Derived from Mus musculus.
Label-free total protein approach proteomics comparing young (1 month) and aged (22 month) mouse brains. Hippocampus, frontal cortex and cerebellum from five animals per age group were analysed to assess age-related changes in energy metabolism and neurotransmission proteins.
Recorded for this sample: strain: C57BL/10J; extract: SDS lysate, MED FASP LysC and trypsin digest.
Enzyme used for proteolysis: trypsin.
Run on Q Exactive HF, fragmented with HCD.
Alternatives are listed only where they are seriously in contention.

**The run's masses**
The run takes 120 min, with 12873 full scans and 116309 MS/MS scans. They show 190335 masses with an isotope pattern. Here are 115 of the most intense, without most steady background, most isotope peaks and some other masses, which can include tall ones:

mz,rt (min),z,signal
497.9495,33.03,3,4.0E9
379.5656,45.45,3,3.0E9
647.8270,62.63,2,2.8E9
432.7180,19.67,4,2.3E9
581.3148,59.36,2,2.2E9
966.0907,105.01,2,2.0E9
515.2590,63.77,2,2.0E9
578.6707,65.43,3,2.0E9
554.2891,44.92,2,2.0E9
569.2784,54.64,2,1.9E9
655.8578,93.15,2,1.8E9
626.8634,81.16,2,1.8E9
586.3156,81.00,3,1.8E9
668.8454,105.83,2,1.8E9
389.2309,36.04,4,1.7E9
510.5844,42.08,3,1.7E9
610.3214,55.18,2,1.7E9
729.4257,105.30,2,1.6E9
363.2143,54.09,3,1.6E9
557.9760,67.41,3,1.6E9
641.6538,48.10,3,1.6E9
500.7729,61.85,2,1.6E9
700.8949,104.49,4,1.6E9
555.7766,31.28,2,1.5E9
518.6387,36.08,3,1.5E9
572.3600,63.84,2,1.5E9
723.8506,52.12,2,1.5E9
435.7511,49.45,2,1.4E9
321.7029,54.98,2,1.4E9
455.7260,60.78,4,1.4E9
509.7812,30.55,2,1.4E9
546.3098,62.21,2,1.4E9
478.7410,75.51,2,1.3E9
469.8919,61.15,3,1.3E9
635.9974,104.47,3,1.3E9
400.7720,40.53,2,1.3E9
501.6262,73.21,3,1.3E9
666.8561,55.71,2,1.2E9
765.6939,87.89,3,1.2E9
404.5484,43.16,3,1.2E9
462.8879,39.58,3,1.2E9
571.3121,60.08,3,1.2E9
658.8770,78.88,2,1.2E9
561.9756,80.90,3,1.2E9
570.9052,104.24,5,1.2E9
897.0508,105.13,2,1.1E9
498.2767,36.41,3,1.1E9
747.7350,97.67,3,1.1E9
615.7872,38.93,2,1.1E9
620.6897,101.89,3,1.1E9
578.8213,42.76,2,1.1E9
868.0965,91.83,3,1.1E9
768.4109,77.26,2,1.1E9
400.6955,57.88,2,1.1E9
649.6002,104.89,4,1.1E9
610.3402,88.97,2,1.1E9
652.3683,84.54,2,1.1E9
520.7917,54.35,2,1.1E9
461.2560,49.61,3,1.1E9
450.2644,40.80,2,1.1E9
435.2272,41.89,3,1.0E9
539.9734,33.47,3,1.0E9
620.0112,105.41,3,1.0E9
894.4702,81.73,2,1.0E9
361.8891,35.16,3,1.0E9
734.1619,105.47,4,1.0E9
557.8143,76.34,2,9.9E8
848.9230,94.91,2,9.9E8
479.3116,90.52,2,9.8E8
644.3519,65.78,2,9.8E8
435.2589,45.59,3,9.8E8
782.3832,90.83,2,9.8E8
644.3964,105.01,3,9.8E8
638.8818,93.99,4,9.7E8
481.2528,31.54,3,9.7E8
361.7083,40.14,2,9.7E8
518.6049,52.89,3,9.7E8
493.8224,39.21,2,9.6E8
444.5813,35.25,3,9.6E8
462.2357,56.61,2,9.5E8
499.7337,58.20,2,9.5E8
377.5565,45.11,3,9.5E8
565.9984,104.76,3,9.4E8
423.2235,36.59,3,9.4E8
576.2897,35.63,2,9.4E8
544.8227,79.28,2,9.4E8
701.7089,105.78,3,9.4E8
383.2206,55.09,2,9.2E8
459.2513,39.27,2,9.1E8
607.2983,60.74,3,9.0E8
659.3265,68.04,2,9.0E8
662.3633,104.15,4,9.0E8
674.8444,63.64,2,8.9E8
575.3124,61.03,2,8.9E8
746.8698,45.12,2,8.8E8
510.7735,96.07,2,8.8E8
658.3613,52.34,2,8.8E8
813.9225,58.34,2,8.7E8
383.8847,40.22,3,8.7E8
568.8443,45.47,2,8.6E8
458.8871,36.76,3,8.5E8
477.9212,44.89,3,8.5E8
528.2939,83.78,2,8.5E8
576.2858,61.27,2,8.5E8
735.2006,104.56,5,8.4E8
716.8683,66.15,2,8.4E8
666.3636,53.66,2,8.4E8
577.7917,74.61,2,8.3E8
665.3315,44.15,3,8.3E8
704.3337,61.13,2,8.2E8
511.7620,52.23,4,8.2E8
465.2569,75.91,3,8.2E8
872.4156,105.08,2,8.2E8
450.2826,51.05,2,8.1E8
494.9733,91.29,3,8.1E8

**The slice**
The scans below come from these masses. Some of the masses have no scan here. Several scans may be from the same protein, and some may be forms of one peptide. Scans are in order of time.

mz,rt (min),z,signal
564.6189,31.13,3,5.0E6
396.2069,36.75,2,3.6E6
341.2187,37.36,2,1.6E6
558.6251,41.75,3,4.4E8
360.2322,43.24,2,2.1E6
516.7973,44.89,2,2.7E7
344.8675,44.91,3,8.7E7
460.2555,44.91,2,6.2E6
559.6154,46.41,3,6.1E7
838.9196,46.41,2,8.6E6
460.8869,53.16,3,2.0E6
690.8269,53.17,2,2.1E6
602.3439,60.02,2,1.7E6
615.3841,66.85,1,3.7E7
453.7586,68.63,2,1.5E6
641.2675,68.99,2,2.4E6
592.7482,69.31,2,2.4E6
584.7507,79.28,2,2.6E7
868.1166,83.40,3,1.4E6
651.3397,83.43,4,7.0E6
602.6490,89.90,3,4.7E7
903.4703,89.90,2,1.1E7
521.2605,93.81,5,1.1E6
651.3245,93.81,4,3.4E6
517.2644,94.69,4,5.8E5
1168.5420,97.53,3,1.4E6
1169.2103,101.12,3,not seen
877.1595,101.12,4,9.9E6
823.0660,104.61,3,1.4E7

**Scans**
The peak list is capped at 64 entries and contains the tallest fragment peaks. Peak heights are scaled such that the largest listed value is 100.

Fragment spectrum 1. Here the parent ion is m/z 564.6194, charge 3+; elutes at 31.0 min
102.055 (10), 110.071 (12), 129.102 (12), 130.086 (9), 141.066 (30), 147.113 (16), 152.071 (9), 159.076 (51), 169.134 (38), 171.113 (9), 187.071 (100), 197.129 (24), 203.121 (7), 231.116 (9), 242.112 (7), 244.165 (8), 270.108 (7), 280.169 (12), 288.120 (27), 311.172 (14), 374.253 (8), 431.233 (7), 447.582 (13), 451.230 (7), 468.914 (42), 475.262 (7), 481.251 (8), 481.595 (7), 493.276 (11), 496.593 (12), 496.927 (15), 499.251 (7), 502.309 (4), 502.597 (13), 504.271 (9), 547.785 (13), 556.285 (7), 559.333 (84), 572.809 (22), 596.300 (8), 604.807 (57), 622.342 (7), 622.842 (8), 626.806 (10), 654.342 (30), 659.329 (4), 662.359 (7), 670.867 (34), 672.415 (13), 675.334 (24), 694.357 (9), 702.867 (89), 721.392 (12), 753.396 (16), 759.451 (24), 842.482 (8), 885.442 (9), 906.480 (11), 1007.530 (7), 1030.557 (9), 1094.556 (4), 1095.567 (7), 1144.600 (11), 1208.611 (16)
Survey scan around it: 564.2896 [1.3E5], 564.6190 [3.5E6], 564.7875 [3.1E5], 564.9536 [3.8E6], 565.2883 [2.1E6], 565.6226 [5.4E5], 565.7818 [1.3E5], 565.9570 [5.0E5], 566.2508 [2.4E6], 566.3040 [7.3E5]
Interpreted peaks:
imm. E	102.055
y1-H2O	129.102
y1-NH3	130.086
y1	147.113
a2	159.076
internal PV-CO	169.134
internal IG	171.113
b2	187.071
internal PV	197.129
b3-H2O	270.108
y5 2+	280.169
b3	288.120
internal PVN	311.172
y3	374.253
y13 3+	468.914
internal PVNST	499.251
y4	502.309
y14 3+	502.597
y9 2+	504.271
y10 2+	547.785
y5	559.333
y11-CH4SO 2+	572.809
y11-NH3 2+	596.300
y11 2+	604.807
y12-CH4SO 2+	622.342
y12-CH4SO 2+ isotope	622.842
y12 2+	654.342
y13-CH4SO 2+	670.867
y6	672.415
y13-NH3 2+	694.357
y13 2+	702.867
y14-CH4SO 2+	721.392
y14 2+	753.396
y7	759.451
y8-CH4SO	842.482
y8	906.480
y9	1007.530
y10	1094.556
y11	1208.611
Interpretation: GETPVNSTM(+15.99)SIGQARK
Confidence in the match: very high

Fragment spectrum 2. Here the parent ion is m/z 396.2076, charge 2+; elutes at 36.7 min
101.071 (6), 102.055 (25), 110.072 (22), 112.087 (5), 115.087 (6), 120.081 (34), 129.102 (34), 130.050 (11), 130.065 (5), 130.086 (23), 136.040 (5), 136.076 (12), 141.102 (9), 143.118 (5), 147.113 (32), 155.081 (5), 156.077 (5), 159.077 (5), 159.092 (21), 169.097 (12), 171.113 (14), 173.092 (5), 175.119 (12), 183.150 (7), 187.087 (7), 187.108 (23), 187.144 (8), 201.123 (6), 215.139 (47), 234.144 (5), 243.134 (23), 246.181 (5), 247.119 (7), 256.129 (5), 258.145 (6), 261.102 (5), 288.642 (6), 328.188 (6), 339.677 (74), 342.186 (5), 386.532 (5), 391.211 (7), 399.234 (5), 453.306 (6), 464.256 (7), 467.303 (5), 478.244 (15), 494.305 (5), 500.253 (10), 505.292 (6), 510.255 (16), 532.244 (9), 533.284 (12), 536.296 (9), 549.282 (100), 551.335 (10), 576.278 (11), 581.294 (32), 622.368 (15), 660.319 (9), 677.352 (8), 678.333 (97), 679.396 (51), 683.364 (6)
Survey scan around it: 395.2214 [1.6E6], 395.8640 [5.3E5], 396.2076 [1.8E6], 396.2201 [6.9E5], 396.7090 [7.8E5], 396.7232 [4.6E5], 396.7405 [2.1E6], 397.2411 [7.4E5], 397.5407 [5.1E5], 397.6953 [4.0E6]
Interpreted peaks:
imm. E	102.055
imm. R-NH3	112.087
y1	175.119
a2	215.139
b2	243.134
y2-NH3	261.102
y3	391.211
y4	478.244
y5	549.282
y6-H2O	660.319
Interpretation: IEASLCR
Confidence in the match: very high

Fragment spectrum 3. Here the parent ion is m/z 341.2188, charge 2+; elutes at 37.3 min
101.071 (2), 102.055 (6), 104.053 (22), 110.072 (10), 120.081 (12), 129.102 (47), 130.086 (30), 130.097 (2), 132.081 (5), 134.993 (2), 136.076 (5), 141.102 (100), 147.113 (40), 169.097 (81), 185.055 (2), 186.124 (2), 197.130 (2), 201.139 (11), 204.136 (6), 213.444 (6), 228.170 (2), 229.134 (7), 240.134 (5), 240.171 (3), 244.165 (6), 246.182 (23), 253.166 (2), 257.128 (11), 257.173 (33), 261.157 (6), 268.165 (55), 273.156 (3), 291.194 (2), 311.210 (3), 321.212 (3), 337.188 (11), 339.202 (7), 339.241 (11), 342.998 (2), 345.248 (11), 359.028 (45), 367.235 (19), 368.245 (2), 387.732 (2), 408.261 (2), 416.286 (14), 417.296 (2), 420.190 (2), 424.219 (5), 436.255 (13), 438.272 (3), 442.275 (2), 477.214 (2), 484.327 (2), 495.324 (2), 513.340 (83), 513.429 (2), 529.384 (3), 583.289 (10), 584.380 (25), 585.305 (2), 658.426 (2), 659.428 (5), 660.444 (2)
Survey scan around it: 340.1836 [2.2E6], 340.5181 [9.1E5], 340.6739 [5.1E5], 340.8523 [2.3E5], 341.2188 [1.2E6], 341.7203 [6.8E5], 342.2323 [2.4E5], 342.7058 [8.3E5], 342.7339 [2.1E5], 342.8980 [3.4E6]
Interpreted peaks:
y1-H2O	129.102
y1-NH3	130.086
a2	141.102
y1	147.113
b2	169.097
y2-H2O	228.170
y2	246.182
y5 2+	257.173
internal PAV	268.165
b4	337.188
y3	345.248
internal PAVV	367.235
a5	408.261
y4	416.286
b5	436.255
y5	513.340
Interpretation: APPAVVK
Confidence in the match: high

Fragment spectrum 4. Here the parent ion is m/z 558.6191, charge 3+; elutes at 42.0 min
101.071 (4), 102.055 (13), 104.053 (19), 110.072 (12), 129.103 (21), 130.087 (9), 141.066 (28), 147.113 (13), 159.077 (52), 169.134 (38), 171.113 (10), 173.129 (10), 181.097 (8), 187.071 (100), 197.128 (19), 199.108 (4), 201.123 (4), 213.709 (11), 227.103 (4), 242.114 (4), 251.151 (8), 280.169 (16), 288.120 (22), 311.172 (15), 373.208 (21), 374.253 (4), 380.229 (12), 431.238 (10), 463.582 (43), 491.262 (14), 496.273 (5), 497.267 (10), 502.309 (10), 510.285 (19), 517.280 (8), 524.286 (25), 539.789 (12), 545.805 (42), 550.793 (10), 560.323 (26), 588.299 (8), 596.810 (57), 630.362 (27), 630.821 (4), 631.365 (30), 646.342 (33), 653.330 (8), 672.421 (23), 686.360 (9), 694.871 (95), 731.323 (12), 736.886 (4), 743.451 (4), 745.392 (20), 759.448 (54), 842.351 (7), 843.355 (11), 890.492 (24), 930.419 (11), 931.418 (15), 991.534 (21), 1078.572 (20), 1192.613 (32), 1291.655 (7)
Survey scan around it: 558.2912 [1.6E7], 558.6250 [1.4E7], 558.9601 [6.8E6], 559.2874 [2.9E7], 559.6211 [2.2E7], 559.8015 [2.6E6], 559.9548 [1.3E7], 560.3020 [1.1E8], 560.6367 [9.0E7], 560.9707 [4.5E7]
Interpreted peaks:
imm. Q	101.071
imm. E	102.055
imm. M	104.053
y1-H2O	129.103
y1-NH3	130.087
y1	147.113
a2	159.077
internal IG	171.113
internal SI-CO	173.129
b2	187.071
internal SI	201.123
a3	242.114
y5 2+	280.169
y3	374.253
y7 2+	380.229
y9 2+	496.273
y4	502.309
y10 2+	539.789
y11-NH3 2+	588.299
y11 2+	596.810
y12 2+	646.342
y6	672.421
y7	759.448
y8	890.492
y9	991.534
y10	1078.572
y11	1192.613
Interpretation: GET(-18.01)P(+15.99)VNSTMSIGQARK
Confidence in the match: low

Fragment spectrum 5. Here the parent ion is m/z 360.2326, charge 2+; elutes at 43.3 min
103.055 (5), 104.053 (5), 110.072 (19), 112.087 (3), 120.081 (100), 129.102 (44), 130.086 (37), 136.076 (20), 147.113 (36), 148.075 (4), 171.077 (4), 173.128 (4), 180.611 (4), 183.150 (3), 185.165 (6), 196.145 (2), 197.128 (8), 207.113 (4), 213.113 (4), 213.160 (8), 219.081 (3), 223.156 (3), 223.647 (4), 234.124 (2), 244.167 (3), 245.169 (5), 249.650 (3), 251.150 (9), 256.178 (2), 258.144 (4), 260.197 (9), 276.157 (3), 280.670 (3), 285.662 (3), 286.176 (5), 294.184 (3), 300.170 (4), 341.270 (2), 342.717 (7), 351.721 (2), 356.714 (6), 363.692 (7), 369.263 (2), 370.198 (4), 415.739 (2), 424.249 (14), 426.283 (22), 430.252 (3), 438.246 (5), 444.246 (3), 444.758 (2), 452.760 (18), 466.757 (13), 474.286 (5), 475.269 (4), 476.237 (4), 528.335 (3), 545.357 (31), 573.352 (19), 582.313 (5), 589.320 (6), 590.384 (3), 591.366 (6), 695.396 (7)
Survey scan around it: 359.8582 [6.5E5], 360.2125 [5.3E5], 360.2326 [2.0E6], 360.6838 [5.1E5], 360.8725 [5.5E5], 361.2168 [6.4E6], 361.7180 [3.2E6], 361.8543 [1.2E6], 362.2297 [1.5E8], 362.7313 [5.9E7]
Interpreted peaks: -
Interpretation: unknown

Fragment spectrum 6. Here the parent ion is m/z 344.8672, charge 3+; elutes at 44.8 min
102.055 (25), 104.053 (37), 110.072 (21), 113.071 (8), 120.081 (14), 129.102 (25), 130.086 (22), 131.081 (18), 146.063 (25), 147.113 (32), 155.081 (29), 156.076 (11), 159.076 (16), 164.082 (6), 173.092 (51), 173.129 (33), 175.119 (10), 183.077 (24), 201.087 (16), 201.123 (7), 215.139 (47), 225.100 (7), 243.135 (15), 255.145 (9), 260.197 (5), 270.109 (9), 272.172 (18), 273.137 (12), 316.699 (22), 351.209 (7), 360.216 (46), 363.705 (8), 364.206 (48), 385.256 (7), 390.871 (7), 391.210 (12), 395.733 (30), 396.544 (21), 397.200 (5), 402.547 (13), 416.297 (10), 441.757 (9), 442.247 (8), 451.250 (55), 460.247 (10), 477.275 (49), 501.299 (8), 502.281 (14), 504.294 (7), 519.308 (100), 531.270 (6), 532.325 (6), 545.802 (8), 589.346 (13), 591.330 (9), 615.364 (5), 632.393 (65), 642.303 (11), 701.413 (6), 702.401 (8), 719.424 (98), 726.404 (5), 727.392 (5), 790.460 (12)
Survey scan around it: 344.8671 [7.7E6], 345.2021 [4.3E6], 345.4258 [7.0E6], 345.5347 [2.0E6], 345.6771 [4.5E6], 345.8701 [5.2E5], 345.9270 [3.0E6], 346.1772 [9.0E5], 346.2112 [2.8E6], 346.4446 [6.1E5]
Against scan 2, the neutral mass is about 241.18 Da heavier. The peaks in common include scan 2's b2. Moved by the same mass: that scan's y1 to 416.297 (y3 here), y3 to 632.393 (y5 here), y4 to 719.424 (y6 here), y5 to 790.460 (y7 here).
Interpreted peaks:
imm. E	102.055
y1-H2O	129.102
y1-NH3	130.086
internal AS-CO	131.081
y1	147.113
internal AS	159.076
internal EA-CO	173.092
internal SL-CO	173.129
internal EA-H2O	183.077
internal EA	201.087
internal SL	201.123
a2	215.139
b2	243.135
y2	260.197
y5 2+	316.699
y6-H2O 2+	351.209
y6 2+	360.216
y7 2+	395.733
y3	416.297
y8-H2O 2+	451.250
y4-H2O	501.299
y4-NH3	502.281
y4	519.308
y5-NH3	615.364
y5	632.393
y6-H2O	701.413
y6-NH3	702.401
y6	719.424
y7	790.460
Interpretation: IEASLCRIK
Confidence in the match: very high

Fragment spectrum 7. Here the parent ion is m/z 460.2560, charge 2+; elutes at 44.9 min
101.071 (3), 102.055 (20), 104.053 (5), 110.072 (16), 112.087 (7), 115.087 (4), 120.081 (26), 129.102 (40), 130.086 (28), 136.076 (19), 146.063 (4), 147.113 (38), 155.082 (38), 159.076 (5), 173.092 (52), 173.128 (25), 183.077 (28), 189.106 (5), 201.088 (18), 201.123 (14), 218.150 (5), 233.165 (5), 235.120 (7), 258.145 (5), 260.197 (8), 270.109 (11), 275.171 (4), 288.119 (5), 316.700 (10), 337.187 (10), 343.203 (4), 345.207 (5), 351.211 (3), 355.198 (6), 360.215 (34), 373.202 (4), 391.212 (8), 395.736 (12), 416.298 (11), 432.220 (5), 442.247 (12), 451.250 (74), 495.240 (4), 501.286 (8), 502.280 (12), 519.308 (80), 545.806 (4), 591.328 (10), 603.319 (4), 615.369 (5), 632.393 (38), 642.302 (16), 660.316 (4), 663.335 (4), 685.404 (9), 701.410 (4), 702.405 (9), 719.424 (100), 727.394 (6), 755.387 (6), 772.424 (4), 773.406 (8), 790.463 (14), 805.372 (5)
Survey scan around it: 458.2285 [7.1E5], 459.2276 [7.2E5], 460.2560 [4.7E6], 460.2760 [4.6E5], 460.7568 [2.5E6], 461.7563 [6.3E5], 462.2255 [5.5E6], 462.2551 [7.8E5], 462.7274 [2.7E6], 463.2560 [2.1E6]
Against scan 6, the neutral mass is about 113.08 Da lighter. The two peak together, so the shorter may have broken off the longer in the ion source. Shared peaks include scan 6's y3, y4, y5, y5 2+, y6, y6 2+, y7 and y7 2+.
Interpreted peaks:
a1	102.055
imm. R-NH3	112.087
y1-H2O	129.102
y1-NH3	130.086
y1	147.113
internal AS	159.076
a2	173.092
internal SL-CO	173.128
b2-H2O	183.077
b2	201.088
internal SL	201.123
y2	260.197
b3-H2O	270.109
b3	288.119
y5 2+	316.700
y6-H2O 2+	351.211
y6 2+	360.215
internal LCR	373.202
y7 2+	395.736
y3	416.298
precursor-H2O 2+	451.250
y4-NH3	502.280
y4	519.308
y5-NH3	615.369
y5	632.393
b6-H2O	642.302
b6	660.316
y6-H2O	701.410
y6-NH3	702.405
y6	719.424
b7-H2O	755.387
b7	773.406
y7	790.463
Interpretation: EASLCRIK
Confidence in the match: very high

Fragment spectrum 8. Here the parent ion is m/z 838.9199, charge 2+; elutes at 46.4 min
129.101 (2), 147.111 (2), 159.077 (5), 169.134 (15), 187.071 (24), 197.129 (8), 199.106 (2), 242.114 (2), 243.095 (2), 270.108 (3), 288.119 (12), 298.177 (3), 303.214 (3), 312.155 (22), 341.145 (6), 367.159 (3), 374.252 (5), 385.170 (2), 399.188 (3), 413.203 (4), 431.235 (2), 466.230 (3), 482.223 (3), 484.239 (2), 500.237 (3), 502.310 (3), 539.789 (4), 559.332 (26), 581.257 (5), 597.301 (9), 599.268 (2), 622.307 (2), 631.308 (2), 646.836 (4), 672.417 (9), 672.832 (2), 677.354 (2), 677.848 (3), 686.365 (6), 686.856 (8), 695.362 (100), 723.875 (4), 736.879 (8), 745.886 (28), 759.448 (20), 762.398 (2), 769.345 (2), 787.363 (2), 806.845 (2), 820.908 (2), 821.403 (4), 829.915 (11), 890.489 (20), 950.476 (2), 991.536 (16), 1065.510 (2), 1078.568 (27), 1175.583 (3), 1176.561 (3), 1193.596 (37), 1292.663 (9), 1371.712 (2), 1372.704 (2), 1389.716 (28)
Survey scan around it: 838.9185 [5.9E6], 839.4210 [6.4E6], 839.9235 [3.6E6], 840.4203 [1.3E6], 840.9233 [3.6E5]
Relative to scan 1, this peptide measures about 15.01 Da lighter. Shared peaks include scan 1's b2, b3, y1, y3, y4, y5, y6 and y7. Shifted by that mass, divided by the ion's charge: that scan's y11 to 1193.596, y11 2+ to 597.301, y12 2+ to 646.836, y13 2+ to 695.362, y14 2+ to 745.886.
Interpreted peaks:
y1-H2O	129.101
y1	147.111
a2	159.077
internal PV-CO	169.134
b2	187.071
internal PV	197.129
internal TP	199.106
b3-H2O	270.108
b3	288.119
internal TPV	298.177
y2	303.214
internal PVN(+0.98)	312.155
b4-H2O	367.159
y3	374.252
b4	385.170
internal PVN(+0.98)S	399.188
internal TPVN(+0.98)	413.203
b5-H2O	466.230
b5	484.239
internal PVN(+0.98)ST	500.237
y4	502.310
y10 2+	539.789
y5	559.332
b6-H2O	581.257
y11 2+	597.301
b6	599.268
y12 2+	646.836
y6	672.417
y13 2+	695.362
y14-H2O 2+	736.879
y14 2+	745.886
y7	759.448
precursor-H2O 2+	829.915
y8	890.489
y9	991.536
y10	1078.568
y11-H2O	1175.583
y11-NH3	1176.561
y11	1193.596
y12	1292.663
y13-H2O	1371.712
y13-H2O isotope	1372.704
y13	1389.716
Interpretation: GETPVN(+0.98)STMSIGQARK
Confidence in the match: very high

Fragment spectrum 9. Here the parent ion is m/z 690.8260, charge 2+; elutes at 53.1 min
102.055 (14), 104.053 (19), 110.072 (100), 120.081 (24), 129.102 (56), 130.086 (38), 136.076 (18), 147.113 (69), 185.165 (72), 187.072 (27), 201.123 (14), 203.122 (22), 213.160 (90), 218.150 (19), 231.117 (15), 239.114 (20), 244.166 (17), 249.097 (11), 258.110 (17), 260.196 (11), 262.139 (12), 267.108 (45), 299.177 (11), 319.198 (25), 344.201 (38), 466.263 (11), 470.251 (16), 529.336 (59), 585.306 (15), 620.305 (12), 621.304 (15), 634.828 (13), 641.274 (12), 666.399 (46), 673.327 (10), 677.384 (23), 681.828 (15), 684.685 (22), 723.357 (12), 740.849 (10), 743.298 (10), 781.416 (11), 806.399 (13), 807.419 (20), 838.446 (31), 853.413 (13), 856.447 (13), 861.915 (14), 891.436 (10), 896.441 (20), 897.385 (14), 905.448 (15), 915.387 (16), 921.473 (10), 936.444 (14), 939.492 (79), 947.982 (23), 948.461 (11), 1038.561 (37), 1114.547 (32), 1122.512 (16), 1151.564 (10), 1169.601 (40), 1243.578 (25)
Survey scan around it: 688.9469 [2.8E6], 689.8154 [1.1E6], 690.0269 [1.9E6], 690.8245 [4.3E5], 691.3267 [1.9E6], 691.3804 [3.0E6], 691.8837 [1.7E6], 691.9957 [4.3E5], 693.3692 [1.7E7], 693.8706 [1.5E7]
Interpreted peaks:
imm. E	102.055
imm. H	110.072
imm. F	120.081
y1-H2O	129.102
y1-NH3	130.086
y1	147.113
y2-NH3	201.123
y2	218.150
a2	239.114
b2-H2O	249.097
b2	267.108
y3	319.198
y4	466.263
precursor-H2O 2+	681.828
b6	743.298
y8-H2O	838.446
y8	856.447
b8-H2O	897.385
b8	915.387
y10	1114.547
y11	1243.578
Interpretation: HEEEAFTAFTAK
Confidence in the match: very high

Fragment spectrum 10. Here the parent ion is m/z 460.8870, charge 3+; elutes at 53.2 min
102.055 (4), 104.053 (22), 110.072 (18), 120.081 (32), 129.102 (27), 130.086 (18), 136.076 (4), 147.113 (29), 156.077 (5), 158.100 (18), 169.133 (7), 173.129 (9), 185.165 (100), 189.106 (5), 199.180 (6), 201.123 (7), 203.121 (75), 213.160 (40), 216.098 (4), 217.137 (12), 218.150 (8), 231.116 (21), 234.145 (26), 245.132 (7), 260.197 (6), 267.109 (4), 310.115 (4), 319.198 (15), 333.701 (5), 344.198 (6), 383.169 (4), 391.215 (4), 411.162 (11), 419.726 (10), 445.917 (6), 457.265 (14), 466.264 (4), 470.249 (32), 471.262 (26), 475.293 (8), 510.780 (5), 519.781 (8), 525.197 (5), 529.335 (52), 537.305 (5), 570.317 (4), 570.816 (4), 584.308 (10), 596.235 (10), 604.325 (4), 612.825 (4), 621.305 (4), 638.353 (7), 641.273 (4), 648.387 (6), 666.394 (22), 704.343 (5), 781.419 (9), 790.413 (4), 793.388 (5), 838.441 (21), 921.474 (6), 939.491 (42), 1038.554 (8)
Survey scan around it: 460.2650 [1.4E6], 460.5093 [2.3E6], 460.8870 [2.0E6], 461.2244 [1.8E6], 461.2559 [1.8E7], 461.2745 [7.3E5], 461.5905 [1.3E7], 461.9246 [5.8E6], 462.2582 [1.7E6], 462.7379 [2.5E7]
Same neutral mass as scan 9, in a different charge state and at about the same time. Recurring here: scan 9's b2, y1, y2, y3 and y4.
Interpreted peaks:
imm. E	102.055
imm. H	110.072
imm. F	120.081
y1-H2O	129.102
y1-NH3	130.086
y1	147.113
y2-NH3	201.123
y2	218.150
b2	267.109
y3	319.198
y8-H2O 2+	419.726
y4	466.264
b4	525.197
y5	537.305
b5	596.235
y6	638.353
y8-H2O	838.441
Interpretation: HEEEAFTAFTAK
Confidence in the match: very high

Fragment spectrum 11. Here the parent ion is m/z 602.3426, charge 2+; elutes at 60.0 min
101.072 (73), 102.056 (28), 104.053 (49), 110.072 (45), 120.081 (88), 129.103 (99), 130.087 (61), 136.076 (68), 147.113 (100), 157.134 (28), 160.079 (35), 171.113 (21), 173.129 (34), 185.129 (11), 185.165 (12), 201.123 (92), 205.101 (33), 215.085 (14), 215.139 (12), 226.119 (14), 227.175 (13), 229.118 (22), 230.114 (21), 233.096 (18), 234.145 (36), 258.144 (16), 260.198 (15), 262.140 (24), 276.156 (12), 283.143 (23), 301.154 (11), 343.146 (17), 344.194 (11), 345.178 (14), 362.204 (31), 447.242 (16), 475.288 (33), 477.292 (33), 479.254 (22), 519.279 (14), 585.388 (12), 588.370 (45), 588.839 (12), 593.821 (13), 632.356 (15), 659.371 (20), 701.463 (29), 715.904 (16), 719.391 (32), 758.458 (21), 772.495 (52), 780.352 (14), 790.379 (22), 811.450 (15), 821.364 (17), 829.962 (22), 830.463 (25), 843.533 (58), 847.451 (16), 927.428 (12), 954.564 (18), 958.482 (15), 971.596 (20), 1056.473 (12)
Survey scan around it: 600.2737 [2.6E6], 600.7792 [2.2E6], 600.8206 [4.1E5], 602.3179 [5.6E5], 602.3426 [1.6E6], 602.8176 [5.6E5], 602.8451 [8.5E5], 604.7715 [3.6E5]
Interpreted peaks:
imm. Q	101.072
imm. M	104.053
y1-H2O	129.103
y1-NH3	130.087
y1	147.113
a2	205.101
b2-H2O	215.085
b2	233.096
y2	234.145
internal TQA-H2O	283.143
internal TQA	301.154
b3-H2O	343.146
y3-H2O	344.194
y3-NH3	345.178
y3	362.204
y4	475.288
y9-H2O 2+	477.292
y5	588.370
y6	701.463
y7	772.495
y8	843.533
y9-NH3	954.564
y9	971.596
Interpretation: MTQAAILIQSK
Confidence in the match: very high

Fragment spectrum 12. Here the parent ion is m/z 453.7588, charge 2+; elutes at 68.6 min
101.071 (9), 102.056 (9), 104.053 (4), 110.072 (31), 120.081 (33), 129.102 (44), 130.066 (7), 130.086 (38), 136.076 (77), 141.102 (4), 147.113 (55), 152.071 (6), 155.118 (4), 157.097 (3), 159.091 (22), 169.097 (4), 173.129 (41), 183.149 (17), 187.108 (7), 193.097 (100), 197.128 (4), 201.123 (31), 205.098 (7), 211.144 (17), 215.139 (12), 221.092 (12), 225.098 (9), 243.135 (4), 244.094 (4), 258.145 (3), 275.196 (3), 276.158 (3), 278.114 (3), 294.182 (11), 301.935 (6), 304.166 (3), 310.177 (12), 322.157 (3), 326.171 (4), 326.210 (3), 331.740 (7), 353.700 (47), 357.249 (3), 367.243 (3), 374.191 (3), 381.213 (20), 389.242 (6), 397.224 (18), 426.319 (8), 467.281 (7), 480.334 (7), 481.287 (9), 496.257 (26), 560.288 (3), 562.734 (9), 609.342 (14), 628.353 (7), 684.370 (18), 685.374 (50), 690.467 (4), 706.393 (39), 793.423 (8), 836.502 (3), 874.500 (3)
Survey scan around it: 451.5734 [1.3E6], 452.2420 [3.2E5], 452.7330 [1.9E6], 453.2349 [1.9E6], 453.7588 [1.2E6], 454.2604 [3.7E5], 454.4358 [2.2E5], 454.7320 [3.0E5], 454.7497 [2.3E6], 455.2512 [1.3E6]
Interpreted peaks:
y1-H2O	129.102
y1-NH3	130.086
imm. Y	136.076
y1	147.113
imm. W	159.091
a2	173.129
internal PL-CO	183.149
b2	201.123
internal PL	211.144
y2	310.177
y5 2+	353.700
internal PLW	397.224
y3	496.257
internal PLWY	560.288
y4	609.342
y5	706.393
y6	793.423
Interpretation: LSPLWYK
Confidence in the match: very high

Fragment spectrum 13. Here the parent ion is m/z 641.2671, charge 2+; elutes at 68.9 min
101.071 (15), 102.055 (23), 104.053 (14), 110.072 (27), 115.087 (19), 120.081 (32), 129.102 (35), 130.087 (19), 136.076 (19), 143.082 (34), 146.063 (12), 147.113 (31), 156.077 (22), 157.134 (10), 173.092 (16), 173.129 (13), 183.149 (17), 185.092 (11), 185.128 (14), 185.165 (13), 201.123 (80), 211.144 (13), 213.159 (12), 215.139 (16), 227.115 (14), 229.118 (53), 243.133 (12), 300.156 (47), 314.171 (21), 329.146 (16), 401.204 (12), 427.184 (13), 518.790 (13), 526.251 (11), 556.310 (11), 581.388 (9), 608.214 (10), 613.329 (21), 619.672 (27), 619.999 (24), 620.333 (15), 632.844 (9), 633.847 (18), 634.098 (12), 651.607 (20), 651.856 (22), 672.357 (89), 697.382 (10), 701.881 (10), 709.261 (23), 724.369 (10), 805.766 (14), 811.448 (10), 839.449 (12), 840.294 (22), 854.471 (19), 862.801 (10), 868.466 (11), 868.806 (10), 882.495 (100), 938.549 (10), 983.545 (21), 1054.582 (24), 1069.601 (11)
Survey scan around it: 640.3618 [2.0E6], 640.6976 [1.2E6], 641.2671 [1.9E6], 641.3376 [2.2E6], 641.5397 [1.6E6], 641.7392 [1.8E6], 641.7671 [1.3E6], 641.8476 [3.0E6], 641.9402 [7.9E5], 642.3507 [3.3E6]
Interpreted peaks:
imm. M	104.053
imm. H	110.072
a2	115.087
imm. Y	136.076
b2	143.082
y1	156.077
y2	227.115
b4	329.146
y5	608.214
y6	709.261
Interpretation: AAADLMTYCDAH
Confidence in the match: high

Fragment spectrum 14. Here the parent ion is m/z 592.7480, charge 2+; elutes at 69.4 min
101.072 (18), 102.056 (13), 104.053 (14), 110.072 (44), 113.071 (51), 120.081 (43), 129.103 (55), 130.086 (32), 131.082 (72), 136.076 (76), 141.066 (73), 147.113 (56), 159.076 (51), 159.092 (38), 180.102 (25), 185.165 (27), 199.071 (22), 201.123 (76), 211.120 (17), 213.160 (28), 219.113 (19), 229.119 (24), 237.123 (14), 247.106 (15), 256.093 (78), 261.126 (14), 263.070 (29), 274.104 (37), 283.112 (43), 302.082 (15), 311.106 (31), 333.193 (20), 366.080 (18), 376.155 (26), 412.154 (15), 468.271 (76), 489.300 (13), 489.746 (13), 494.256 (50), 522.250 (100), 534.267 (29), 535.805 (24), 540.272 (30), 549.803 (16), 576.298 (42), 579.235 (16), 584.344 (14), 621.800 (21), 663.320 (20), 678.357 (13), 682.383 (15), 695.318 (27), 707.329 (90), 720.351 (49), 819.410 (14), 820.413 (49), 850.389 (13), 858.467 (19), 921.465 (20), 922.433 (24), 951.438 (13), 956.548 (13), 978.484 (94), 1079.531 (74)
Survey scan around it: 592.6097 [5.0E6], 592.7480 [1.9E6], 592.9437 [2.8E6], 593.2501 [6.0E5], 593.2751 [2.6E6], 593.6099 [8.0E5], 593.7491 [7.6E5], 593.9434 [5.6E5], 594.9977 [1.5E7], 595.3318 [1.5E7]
Interpreted peaks:
imm. M	104.053
y1-H2O	129.103
y1-NH3	130.086
y1	147.113
imm. W	159.092
b2-CH4SO	199.071
b2	263.070
b3-CH4SO	302.082
y2	333.193
b3	366.080
y4	534.267
y5	720.351
y6	819.410
y7	922.433
Interpretation: M(+15.99)DCVWSNWK
Confidence in the match: high
Apparently also in the isolation window: GTDIM(+15.99)YTGTLDCWRK, 3+, precursor 592.61. Ions: b2 159.076, b3 274.104, y5 707.329, y6 820.413, y7 921.465, y8 978.484, y9 1079.531

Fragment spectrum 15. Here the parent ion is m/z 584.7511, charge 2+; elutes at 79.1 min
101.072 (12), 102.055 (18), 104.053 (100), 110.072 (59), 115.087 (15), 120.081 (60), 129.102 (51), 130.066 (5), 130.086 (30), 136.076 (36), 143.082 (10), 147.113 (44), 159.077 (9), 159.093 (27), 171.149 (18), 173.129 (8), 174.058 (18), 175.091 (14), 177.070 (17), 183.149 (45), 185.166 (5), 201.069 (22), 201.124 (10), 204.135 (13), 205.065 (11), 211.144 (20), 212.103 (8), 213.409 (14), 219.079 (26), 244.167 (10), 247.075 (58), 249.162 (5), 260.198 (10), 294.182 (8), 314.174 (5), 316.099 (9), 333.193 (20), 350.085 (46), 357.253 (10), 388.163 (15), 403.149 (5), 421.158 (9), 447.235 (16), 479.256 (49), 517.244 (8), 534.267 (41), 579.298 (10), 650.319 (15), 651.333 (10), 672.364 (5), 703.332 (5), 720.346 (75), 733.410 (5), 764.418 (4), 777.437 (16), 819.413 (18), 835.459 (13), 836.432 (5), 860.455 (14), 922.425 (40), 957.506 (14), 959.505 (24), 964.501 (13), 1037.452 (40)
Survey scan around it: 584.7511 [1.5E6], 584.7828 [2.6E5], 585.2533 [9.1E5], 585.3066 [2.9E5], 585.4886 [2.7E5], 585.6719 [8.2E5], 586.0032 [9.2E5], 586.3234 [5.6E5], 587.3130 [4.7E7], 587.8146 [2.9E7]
Against scan 14, this peptide measures about 15.99 Da lighter. Recurring here: that scan's y1, y2, y4, y5, y6 and y7. Shifted by that mass: that scan's b2 to 247.075, b3 to 350.085.
Interpreted peaks:
imm. M	104.053
y1-H2O	129.102
y1-NH3	130.086
y1	147.113
imm. W	159.093
a2	219.079
b2	247.075
y2	333.193
b3	350.085
internal WSN	388.163
y3	447.235
y4-NH3	517.244
y4	534.267
y5	720.346
y6	819.413
y7	922.425
y8	1037.452
Interpretation: MDCVWSNWK
Confidence in the match: very high

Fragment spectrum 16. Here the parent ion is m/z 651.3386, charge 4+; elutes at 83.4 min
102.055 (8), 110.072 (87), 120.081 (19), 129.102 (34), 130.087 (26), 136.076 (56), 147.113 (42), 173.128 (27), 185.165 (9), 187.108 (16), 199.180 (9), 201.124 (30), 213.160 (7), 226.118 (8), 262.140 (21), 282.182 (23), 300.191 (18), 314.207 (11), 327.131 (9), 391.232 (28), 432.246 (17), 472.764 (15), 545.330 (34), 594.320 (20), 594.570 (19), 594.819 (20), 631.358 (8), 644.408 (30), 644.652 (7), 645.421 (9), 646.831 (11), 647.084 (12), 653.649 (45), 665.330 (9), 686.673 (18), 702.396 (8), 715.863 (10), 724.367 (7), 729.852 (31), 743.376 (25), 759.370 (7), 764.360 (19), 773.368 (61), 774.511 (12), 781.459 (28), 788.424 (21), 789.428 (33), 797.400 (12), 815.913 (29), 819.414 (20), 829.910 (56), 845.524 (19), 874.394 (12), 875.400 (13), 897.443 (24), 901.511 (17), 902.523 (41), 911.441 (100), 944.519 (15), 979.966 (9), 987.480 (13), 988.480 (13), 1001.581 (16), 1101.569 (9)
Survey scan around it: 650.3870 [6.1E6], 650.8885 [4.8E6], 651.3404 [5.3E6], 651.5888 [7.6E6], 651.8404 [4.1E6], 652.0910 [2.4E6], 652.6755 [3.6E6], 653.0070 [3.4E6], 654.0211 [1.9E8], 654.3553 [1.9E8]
Interpreted peaks:
imm. E	102.055
imm. H	110.072
y1-H2O	129.102
y1-NH3	130.087
imm. Y	136.076
y1	147.113
internal SL-CO	173.128
internal VL-CO	185.165
internal SL	201.124
internal VL	213.160
y2	262.140
y7 2+	391.232
y4	432.246
y8 2+	472.764
y5	545.330
y21 4+	594.320
y21 4+ isotope	594.570
y21 4+ 2nd isotope	594.819
precursor-H2O 4+	646.831
precursor-NH3 4+	647.084
b17 3+	653.649
b12 2+	665.330
b18 3+	686.673
b19 3+	724.367
b13 2+	729.852
b20 3+	743.376
b14-H2O 2+	764.360
b14 2+	773.368
y7	781.459
b6	797.400
b22 3+	819.414
b15 2+	829.910
b16 2+	911.441
y8	944.519
b17 2+	979.966
Interpretation: (+42.01)-ADQRQRSLSTSGESLYHVLGLDK
Confidence in the match: very high

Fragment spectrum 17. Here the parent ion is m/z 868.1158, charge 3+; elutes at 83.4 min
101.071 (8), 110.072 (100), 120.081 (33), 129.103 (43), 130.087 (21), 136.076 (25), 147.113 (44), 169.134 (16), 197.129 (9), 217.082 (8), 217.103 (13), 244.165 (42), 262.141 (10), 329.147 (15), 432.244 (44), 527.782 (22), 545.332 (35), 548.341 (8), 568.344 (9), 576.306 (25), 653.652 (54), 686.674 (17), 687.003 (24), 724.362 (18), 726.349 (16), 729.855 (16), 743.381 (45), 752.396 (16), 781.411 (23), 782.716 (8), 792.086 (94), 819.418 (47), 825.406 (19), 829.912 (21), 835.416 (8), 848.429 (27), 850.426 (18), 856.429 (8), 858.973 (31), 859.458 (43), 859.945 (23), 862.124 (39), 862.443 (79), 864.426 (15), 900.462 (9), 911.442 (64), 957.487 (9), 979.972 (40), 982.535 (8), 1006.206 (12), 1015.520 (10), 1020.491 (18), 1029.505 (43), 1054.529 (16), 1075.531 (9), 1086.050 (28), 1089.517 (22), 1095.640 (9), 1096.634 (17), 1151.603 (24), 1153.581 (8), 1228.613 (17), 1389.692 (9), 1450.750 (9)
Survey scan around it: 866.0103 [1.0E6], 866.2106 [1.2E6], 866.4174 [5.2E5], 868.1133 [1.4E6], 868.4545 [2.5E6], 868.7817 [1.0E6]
The same neutral mass as scan 16, in a different charge state and at about the same time. The peaks in common include that scan's b13 2+, b15 2+, b16 2+, b17 2+, y1, y2, y4 and y5.
Interpreted peaks:
imm. Q	101.071
imm. H	110.072
y1-H2O	129.103
y1-NH3	130.087
imm. Y	136.076
y1	147.113
internal ES	217.082
y2	262.141
a3	329.147
y4	432.244
y5	545.332
b13 2+	729.855
y21 3+	792.086
b15 2+	829.912
y16 2+	859.945
precursor-NH3 3+	862.443
b16 2+	911.442
b17 2+	979.972
b18-H2O 2+	1020.491
b18 2+	1029.505
b19 2+	1086.050
b22 2+	1228.613
Interpretation: (+42.01)-ADQRQRSLSTSGESLYHVLGLDK
Confidence in the match: high

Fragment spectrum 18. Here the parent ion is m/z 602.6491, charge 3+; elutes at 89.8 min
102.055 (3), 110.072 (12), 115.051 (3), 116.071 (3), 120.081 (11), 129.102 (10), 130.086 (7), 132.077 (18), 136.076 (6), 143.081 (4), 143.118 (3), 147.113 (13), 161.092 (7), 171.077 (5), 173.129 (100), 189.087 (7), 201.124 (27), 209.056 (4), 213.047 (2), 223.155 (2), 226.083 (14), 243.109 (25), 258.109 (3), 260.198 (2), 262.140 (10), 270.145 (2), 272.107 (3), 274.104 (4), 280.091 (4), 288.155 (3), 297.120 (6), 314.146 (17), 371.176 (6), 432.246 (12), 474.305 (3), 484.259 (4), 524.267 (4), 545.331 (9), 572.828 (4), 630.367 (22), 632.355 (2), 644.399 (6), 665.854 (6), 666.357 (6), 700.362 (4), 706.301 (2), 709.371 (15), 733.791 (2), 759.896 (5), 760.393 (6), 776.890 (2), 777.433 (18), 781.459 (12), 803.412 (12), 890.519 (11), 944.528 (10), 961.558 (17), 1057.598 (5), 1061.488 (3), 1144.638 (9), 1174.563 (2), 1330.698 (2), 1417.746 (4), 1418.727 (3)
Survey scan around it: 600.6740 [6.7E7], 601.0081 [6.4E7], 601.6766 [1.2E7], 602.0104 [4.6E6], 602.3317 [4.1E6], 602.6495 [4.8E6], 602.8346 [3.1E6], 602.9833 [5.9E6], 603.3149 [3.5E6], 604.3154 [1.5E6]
Compared with scan 16, the neutral mass is about 796.40 Da lighter. Shared peaks include that scan's y1, y2, y4, y5, y7 and y8.
Interpreted peaks:
imm. E	102.055
imm. H	110.072
y1-H2O	129.102
y1-NH3	130.086
imm. Y	136.076
y1	147.113
internal ST-CO	161.092
internal ST-H2O	171.077
a2	173.129
internal ST	189.087
b2	201.124
y2	262.140
b3-H2O	270.145
internal SGE	274.104
b3	288.155
y4	432.246
y5	545.331
y10 2+	572.828
y6	644.399
y12 2+	665.854
y12 2+ isotope	666.357
y13-H2O 2+	700.362
y13 2+	709.371
y14 2+	759.896
y14 2+ isotope	760.393
y7	781.459
y15 2+	803.412
y8	944.528
y9	1057.598
y10	1144.638
y12	1330.698
y13	1417.746
Interpretation: SLSTSGESLYHVLGLDK
Confidence in the match: very high

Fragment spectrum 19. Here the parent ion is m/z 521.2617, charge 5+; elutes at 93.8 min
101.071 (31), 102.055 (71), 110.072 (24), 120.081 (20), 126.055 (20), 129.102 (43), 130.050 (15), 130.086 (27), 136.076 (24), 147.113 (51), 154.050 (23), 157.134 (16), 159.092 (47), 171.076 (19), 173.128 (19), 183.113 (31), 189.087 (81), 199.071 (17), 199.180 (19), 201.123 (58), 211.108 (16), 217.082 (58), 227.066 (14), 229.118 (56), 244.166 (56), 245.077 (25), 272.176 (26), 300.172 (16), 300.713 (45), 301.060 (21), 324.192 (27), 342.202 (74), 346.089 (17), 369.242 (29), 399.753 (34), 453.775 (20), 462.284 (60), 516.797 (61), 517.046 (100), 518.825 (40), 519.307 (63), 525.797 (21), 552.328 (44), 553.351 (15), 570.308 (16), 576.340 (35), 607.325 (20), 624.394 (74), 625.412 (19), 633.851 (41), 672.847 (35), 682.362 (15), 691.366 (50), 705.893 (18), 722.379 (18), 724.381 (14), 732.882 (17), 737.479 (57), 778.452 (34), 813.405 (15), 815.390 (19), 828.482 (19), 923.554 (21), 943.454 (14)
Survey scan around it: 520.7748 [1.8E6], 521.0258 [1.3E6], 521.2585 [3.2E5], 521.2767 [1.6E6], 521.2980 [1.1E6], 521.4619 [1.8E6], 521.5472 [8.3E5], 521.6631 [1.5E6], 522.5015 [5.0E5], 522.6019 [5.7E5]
Interpreted peaks:
imm. Q	101.071
imm. E	102.055
imm. H	110.072
y1-H2O	129.102
y1-NH3	130.086
imm. Y	136.076
y1	147.113
imm. W	159.092
a2	189.087
b2-H2O	199.071
b2	217.082
y2	244.166
y6 2+	399.753
y8 2+	525.797
y9 2+	607.325
y10 2+	672.847
y11 2+	722.379
Interpretation: SEDTAREIEQVMYHDWRLVPK
Confidence in the match: high
Apparently also in the isolation window: EVLLDEDDDLWIALRHK, 4+, precursor 520.77. Ions: b2 229.118, b3 342.202, y5 624.394, y6 737.479, y7 923.554

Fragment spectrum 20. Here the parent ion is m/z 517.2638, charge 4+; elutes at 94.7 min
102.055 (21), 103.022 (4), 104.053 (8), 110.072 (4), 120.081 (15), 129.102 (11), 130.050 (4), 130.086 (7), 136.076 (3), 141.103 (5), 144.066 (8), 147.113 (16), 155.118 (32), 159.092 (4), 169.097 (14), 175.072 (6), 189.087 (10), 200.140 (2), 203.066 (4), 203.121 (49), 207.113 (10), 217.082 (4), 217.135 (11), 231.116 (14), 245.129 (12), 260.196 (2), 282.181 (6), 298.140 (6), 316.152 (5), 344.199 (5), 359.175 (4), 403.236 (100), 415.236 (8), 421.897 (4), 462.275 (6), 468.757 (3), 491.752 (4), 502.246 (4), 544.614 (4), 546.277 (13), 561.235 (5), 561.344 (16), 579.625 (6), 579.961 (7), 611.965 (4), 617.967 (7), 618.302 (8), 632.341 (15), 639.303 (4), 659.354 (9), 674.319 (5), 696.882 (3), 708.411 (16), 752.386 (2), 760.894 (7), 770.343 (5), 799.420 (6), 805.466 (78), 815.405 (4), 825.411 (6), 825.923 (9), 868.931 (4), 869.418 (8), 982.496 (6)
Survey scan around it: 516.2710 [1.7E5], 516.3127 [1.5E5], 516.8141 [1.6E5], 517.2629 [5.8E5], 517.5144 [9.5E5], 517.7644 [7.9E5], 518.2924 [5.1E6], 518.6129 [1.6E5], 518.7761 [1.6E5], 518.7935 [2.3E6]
Interpreted peaks:
imm. E	102.055
imm. M	104.053
imm. H	110.072
y1-H2O	129.102
y1-NH3	130.086
y1	147.113
a2	175.072
b2	203.066
b3-H2O	298.140
b3	316.152
y11 3+	421.897
y8 2+	491.752
y4	502.246
b5	561.235
y11 2+	632.341
y5	639.303
b6	674.319
y6	770.343
y7	869.418
y8	982.496
Interpretation: DSIMNIEPAILVMHHSMK
Confidence in the match: high

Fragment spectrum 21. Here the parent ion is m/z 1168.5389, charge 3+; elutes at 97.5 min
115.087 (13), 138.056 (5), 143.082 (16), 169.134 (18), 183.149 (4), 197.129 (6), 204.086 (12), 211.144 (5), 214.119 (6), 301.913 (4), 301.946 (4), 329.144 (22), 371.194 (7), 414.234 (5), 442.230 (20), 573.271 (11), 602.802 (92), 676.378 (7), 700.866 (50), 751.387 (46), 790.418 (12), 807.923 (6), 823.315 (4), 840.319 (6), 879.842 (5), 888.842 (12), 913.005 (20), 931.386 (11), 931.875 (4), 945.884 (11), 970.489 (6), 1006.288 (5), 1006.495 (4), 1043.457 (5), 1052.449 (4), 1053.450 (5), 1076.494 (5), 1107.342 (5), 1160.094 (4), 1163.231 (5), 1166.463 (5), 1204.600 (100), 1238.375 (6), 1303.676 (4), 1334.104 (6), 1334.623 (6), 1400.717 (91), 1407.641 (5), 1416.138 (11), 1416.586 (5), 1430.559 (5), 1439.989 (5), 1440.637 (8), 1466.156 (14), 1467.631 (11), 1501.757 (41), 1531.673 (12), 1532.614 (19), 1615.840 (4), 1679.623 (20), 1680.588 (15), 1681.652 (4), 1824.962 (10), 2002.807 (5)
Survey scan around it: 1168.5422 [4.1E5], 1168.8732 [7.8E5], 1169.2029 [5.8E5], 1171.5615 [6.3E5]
Interpreted peaks:
a2	115.087
b2	143.082
internal PV-CO	169.134
internal PL-CO	183.149
internal PV	197.129
internal PL	211.144
b3	214.119
b4	329.144
internal AADL	371.194
a5	414.234
b5	442.230
b6	573.271
y10 2+	602.802
y5	676.378
y12 2+	700.866
y13 2+	751.387
y6	790.418
y14 2+	807.923
b16 2+	840.319
b17-H2O 2+	879.842
b17 2+	888.842
y16 2+	913.005
y8	1006.495
b20-H2O 2+	1043.457
b20 2+	1052.449
y10	1204.600
y11	1303.676
y24 2+	1334.104
y12	1400.717
y26 2+	1466.156
y13	1501.757
y27 2+	1531.673
b16	1679.623
y16	1824.962
b19	2002.807
Interpretation: AAADLMTYCD(-18.01)AH(+15.99)ACEDPLITPVPTSENPFREK
Confidence in the match: very low

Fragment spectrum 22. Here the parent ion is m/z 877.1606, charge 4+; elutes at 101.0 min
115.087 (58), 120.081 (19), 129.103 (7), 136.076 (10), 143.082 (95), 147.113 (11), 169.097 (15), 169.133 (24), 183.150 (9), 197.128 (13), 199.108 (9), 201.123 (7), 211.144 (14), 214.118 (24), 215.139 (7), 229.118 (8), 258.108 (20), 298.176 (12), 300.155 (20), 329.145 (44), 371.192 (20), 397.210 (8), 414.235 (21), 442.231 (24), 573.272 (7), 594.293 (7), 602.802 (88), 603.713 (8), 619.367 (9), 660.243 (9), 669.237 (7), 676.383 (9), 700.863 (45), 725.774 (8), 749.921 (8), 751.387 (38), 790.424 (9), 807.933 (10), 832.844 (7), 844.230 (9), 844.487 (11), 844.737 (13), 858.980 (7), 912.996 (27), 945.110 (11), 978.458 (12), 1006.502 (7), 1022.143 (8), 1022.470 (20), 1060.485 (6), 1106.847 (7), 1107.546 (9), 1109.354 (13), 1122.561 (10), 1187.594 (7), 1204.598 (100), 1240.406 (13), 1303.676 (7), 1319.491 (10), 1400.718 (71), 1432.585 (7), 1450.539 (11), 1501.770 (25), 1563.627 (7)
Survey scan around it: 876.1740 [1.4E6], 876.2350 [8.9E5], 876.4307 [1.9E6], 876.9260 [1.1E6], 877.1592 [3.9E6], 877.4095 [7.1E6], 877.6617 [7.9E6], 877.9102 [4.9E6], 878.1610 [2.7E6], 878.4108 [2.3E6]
Interpreted peaks:
a2	115.087
imm. F	120.081
y1-H2O	129.103
imm. Y	136.076
b2	143.082
y1	147.113
internal PV-CO	169.133
internal PL-CO	183.150
internal PV	197.128
internal TP	199.108
internal DL-CO	201.123
internal PL	211.144
b3	214.118
internal IT	215.139
internal DL	229.118
internal AAD	258.108
internal TPV	298.176
internal ADL	300.155
b4	329.145
internal AADL	371.192
a5	414.235
b5	442.231
b6	573.272
y10-NH3 2+	594.293
y10 2+	602.802
y5	676.383
y12 2+	700.863
y13 2+	751.387
y6	790.424
y14 2+	807.933
y16 2+	912.996
y26 3+	978.458
y8	1006.502
y27 3+	1022.143
y27 3+ isotope	1022.470
y9	1107.546
y10	1204.598
y11	1303.676
y12	1400.718
y13	1501.770
Interpretation: AAADLMTYCDAHACEDPLITPVPTSENPFREK
Confidence in the match: very high

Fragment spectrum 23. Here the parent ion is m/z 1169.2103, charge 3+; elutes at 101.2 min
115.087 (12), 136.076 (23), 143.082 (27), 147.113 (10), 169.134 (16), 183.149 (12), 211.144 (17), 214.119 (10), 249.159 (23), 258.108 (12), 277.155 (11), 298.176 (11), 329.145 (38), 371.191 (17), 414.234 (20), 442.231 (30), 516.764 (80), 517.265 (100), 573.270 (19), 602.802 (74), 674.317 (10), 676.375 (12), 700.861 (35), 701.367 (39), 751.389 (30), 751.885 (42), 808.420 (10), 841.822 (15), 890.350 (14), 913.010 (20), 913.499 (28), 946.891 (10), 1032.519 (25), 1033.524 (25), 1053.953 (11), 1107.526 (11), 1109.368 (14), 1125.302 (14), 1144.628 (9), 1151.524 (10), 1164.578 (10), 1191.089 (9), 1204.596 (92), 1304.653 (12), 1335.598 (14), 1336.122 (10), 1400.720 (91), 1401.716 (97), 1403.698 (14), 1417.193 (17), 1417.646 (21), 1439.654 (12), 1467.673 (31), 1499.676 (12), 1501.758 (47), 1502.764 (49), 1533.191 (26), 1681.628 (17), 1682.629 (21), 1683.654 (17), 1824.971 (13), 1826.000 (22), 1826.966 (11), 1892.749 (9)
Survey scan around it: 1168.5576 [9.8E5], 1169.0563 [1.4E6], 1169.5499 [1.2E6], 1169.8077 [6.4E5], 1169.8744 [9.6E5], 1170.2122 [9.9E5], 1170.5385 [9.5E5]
The same neutral mass as scan 22, in a different charge state and at about the same time. The peaks in common include that scan's y1, y5, y10, y10 2+, y12, y12 2+, y13 and y13 2+.
Interpreted peaks:
a2	115.087
imm. Y	136.076
b2	143.082
y1	147.113
b3	214.119
internal AAD	258.108
internal TPV	298.176
b4	329.145
internal AADL	371.191
a5	414.234
b5	442.231
b6	573.270
y10 2+	602.802
b7	674.317
y5	676.375
y12 2+	700.861
y12 2+ isotope	701.367
y13 2+	751.389
y13 2+ isotope	751.885
b22 2+	1151.524
y10	1204.596
y12	1400.720
y12 isotope	1401.716
y13	1501.758
y13 isotope	1502.764
b16	1681.628
b16 isotope	1682.629
y16	1824.971
Interpretation: AAADLMTYCDAHACEDPLITPVPTSENPFREK
Confidence in the match: high

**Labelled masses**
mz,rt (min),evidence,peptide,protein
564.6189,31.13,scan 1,GETPVNSTM(+15.99)SIGQARK,Gng3
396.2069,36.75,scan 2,IEASLCR,Gng3
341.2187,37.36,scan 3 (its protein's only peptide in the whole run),APPAVVK,Ttn (rests on one peptide)
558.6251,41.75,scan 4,GET(-18.01)P(+15.99)VNSTMSIGQARK (only a guess),"Gng3, if the peptide is right"
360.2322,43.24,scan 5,unassigned,-
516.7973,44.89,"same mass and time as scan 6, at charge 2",IEASLCRIK,Gng3
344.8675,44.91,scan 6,IEASLCRIK,Gng3
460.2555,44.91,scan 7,EASLCRIK,Gng3
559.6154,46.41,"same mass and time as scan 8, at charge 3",GETPVN(+0.98)STMSIGQARK,Gng3
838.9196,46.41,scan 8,GETPVN(+0.98)STMSIGQARK,Gng3
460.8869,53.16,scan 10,HEEEAFTAFTAK,Mrps34
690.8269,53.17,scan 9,HEEEAFTAFTAK,Mrps34
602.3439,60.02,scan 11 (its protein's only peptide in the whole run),MTQAAILIQSK,Camta1 (or a close relative) (rests on one peptide)
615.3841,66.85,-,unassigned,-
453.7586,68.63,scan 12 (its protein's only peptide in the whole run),LSPLWYK,Reln (rests on one peptide)
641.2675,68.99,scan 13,AAADLMTYCDAH,Gng3
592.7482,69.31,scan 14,M(+15.99)DCVWSNWK,Rtn1
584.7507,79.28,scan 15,MDCVWSNWK,Rtn1
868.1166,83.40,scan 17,(+42.01)-ADQRQRSLSTSGESLYHVLGLDK,Dnajc5
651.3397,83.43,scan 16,(+42.01)-ADQRQRSLSTSGESLYHVLGLDK,Dnajc5
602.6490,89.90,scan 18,SLSTSGESLYHVLGLDK,Dnajc5
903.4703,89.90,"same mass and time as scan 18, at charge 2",SLSTSGESLYHVLGLDK,Dnajc5
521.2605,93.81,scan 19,SEDTAREIEQVMYHDWRLVPK,Mrps34
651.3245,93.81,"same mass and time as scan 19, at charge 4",SEDTAREIEQVMYHDWRLVPK,Mrps34
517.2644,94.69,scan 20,DSIMNIEPAILVMHHSMK,-
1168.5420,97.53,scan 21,AAADLMTYCD(-18.01)AH(+15.99)ACEDPLITPVPTSENPFREK (only a guess),"Gng3, if the peptide is right"
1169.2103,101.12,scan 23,AAADLMTYCDAHACEDPLITPVPTSENPFREK,Gng3
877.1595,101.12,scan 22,AAADLMTYCDAHACEDPLITPVPTSENPFREK,Gng3
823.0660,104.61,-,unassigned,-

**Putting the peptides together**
- Scans 1, 2, 6, 7, 8, 13, 22 and 23: 6 peptides of Guanine nucleotide-binding protein G(I)/G(S)/G(O) subunit gamma-3 (Gng3, P63216). These scans cover residues 3-18, 25-33 and 37-68 of its 75 residues. Scans 4 and 21 may belong here too.
- Scans 9, 10 and 19: 2 peptides of Small ribosomal subunit protein mS34 (Mrps34, Q9JIK9). These scans cover residues 124-156 of its 218 residues.
- Scans 16, 17 and 18: 2 peptides of DnaJ homolog subfamily C member 5 (Dnajc5, P60904). These scans cover residues 2-24 of its 198 residues.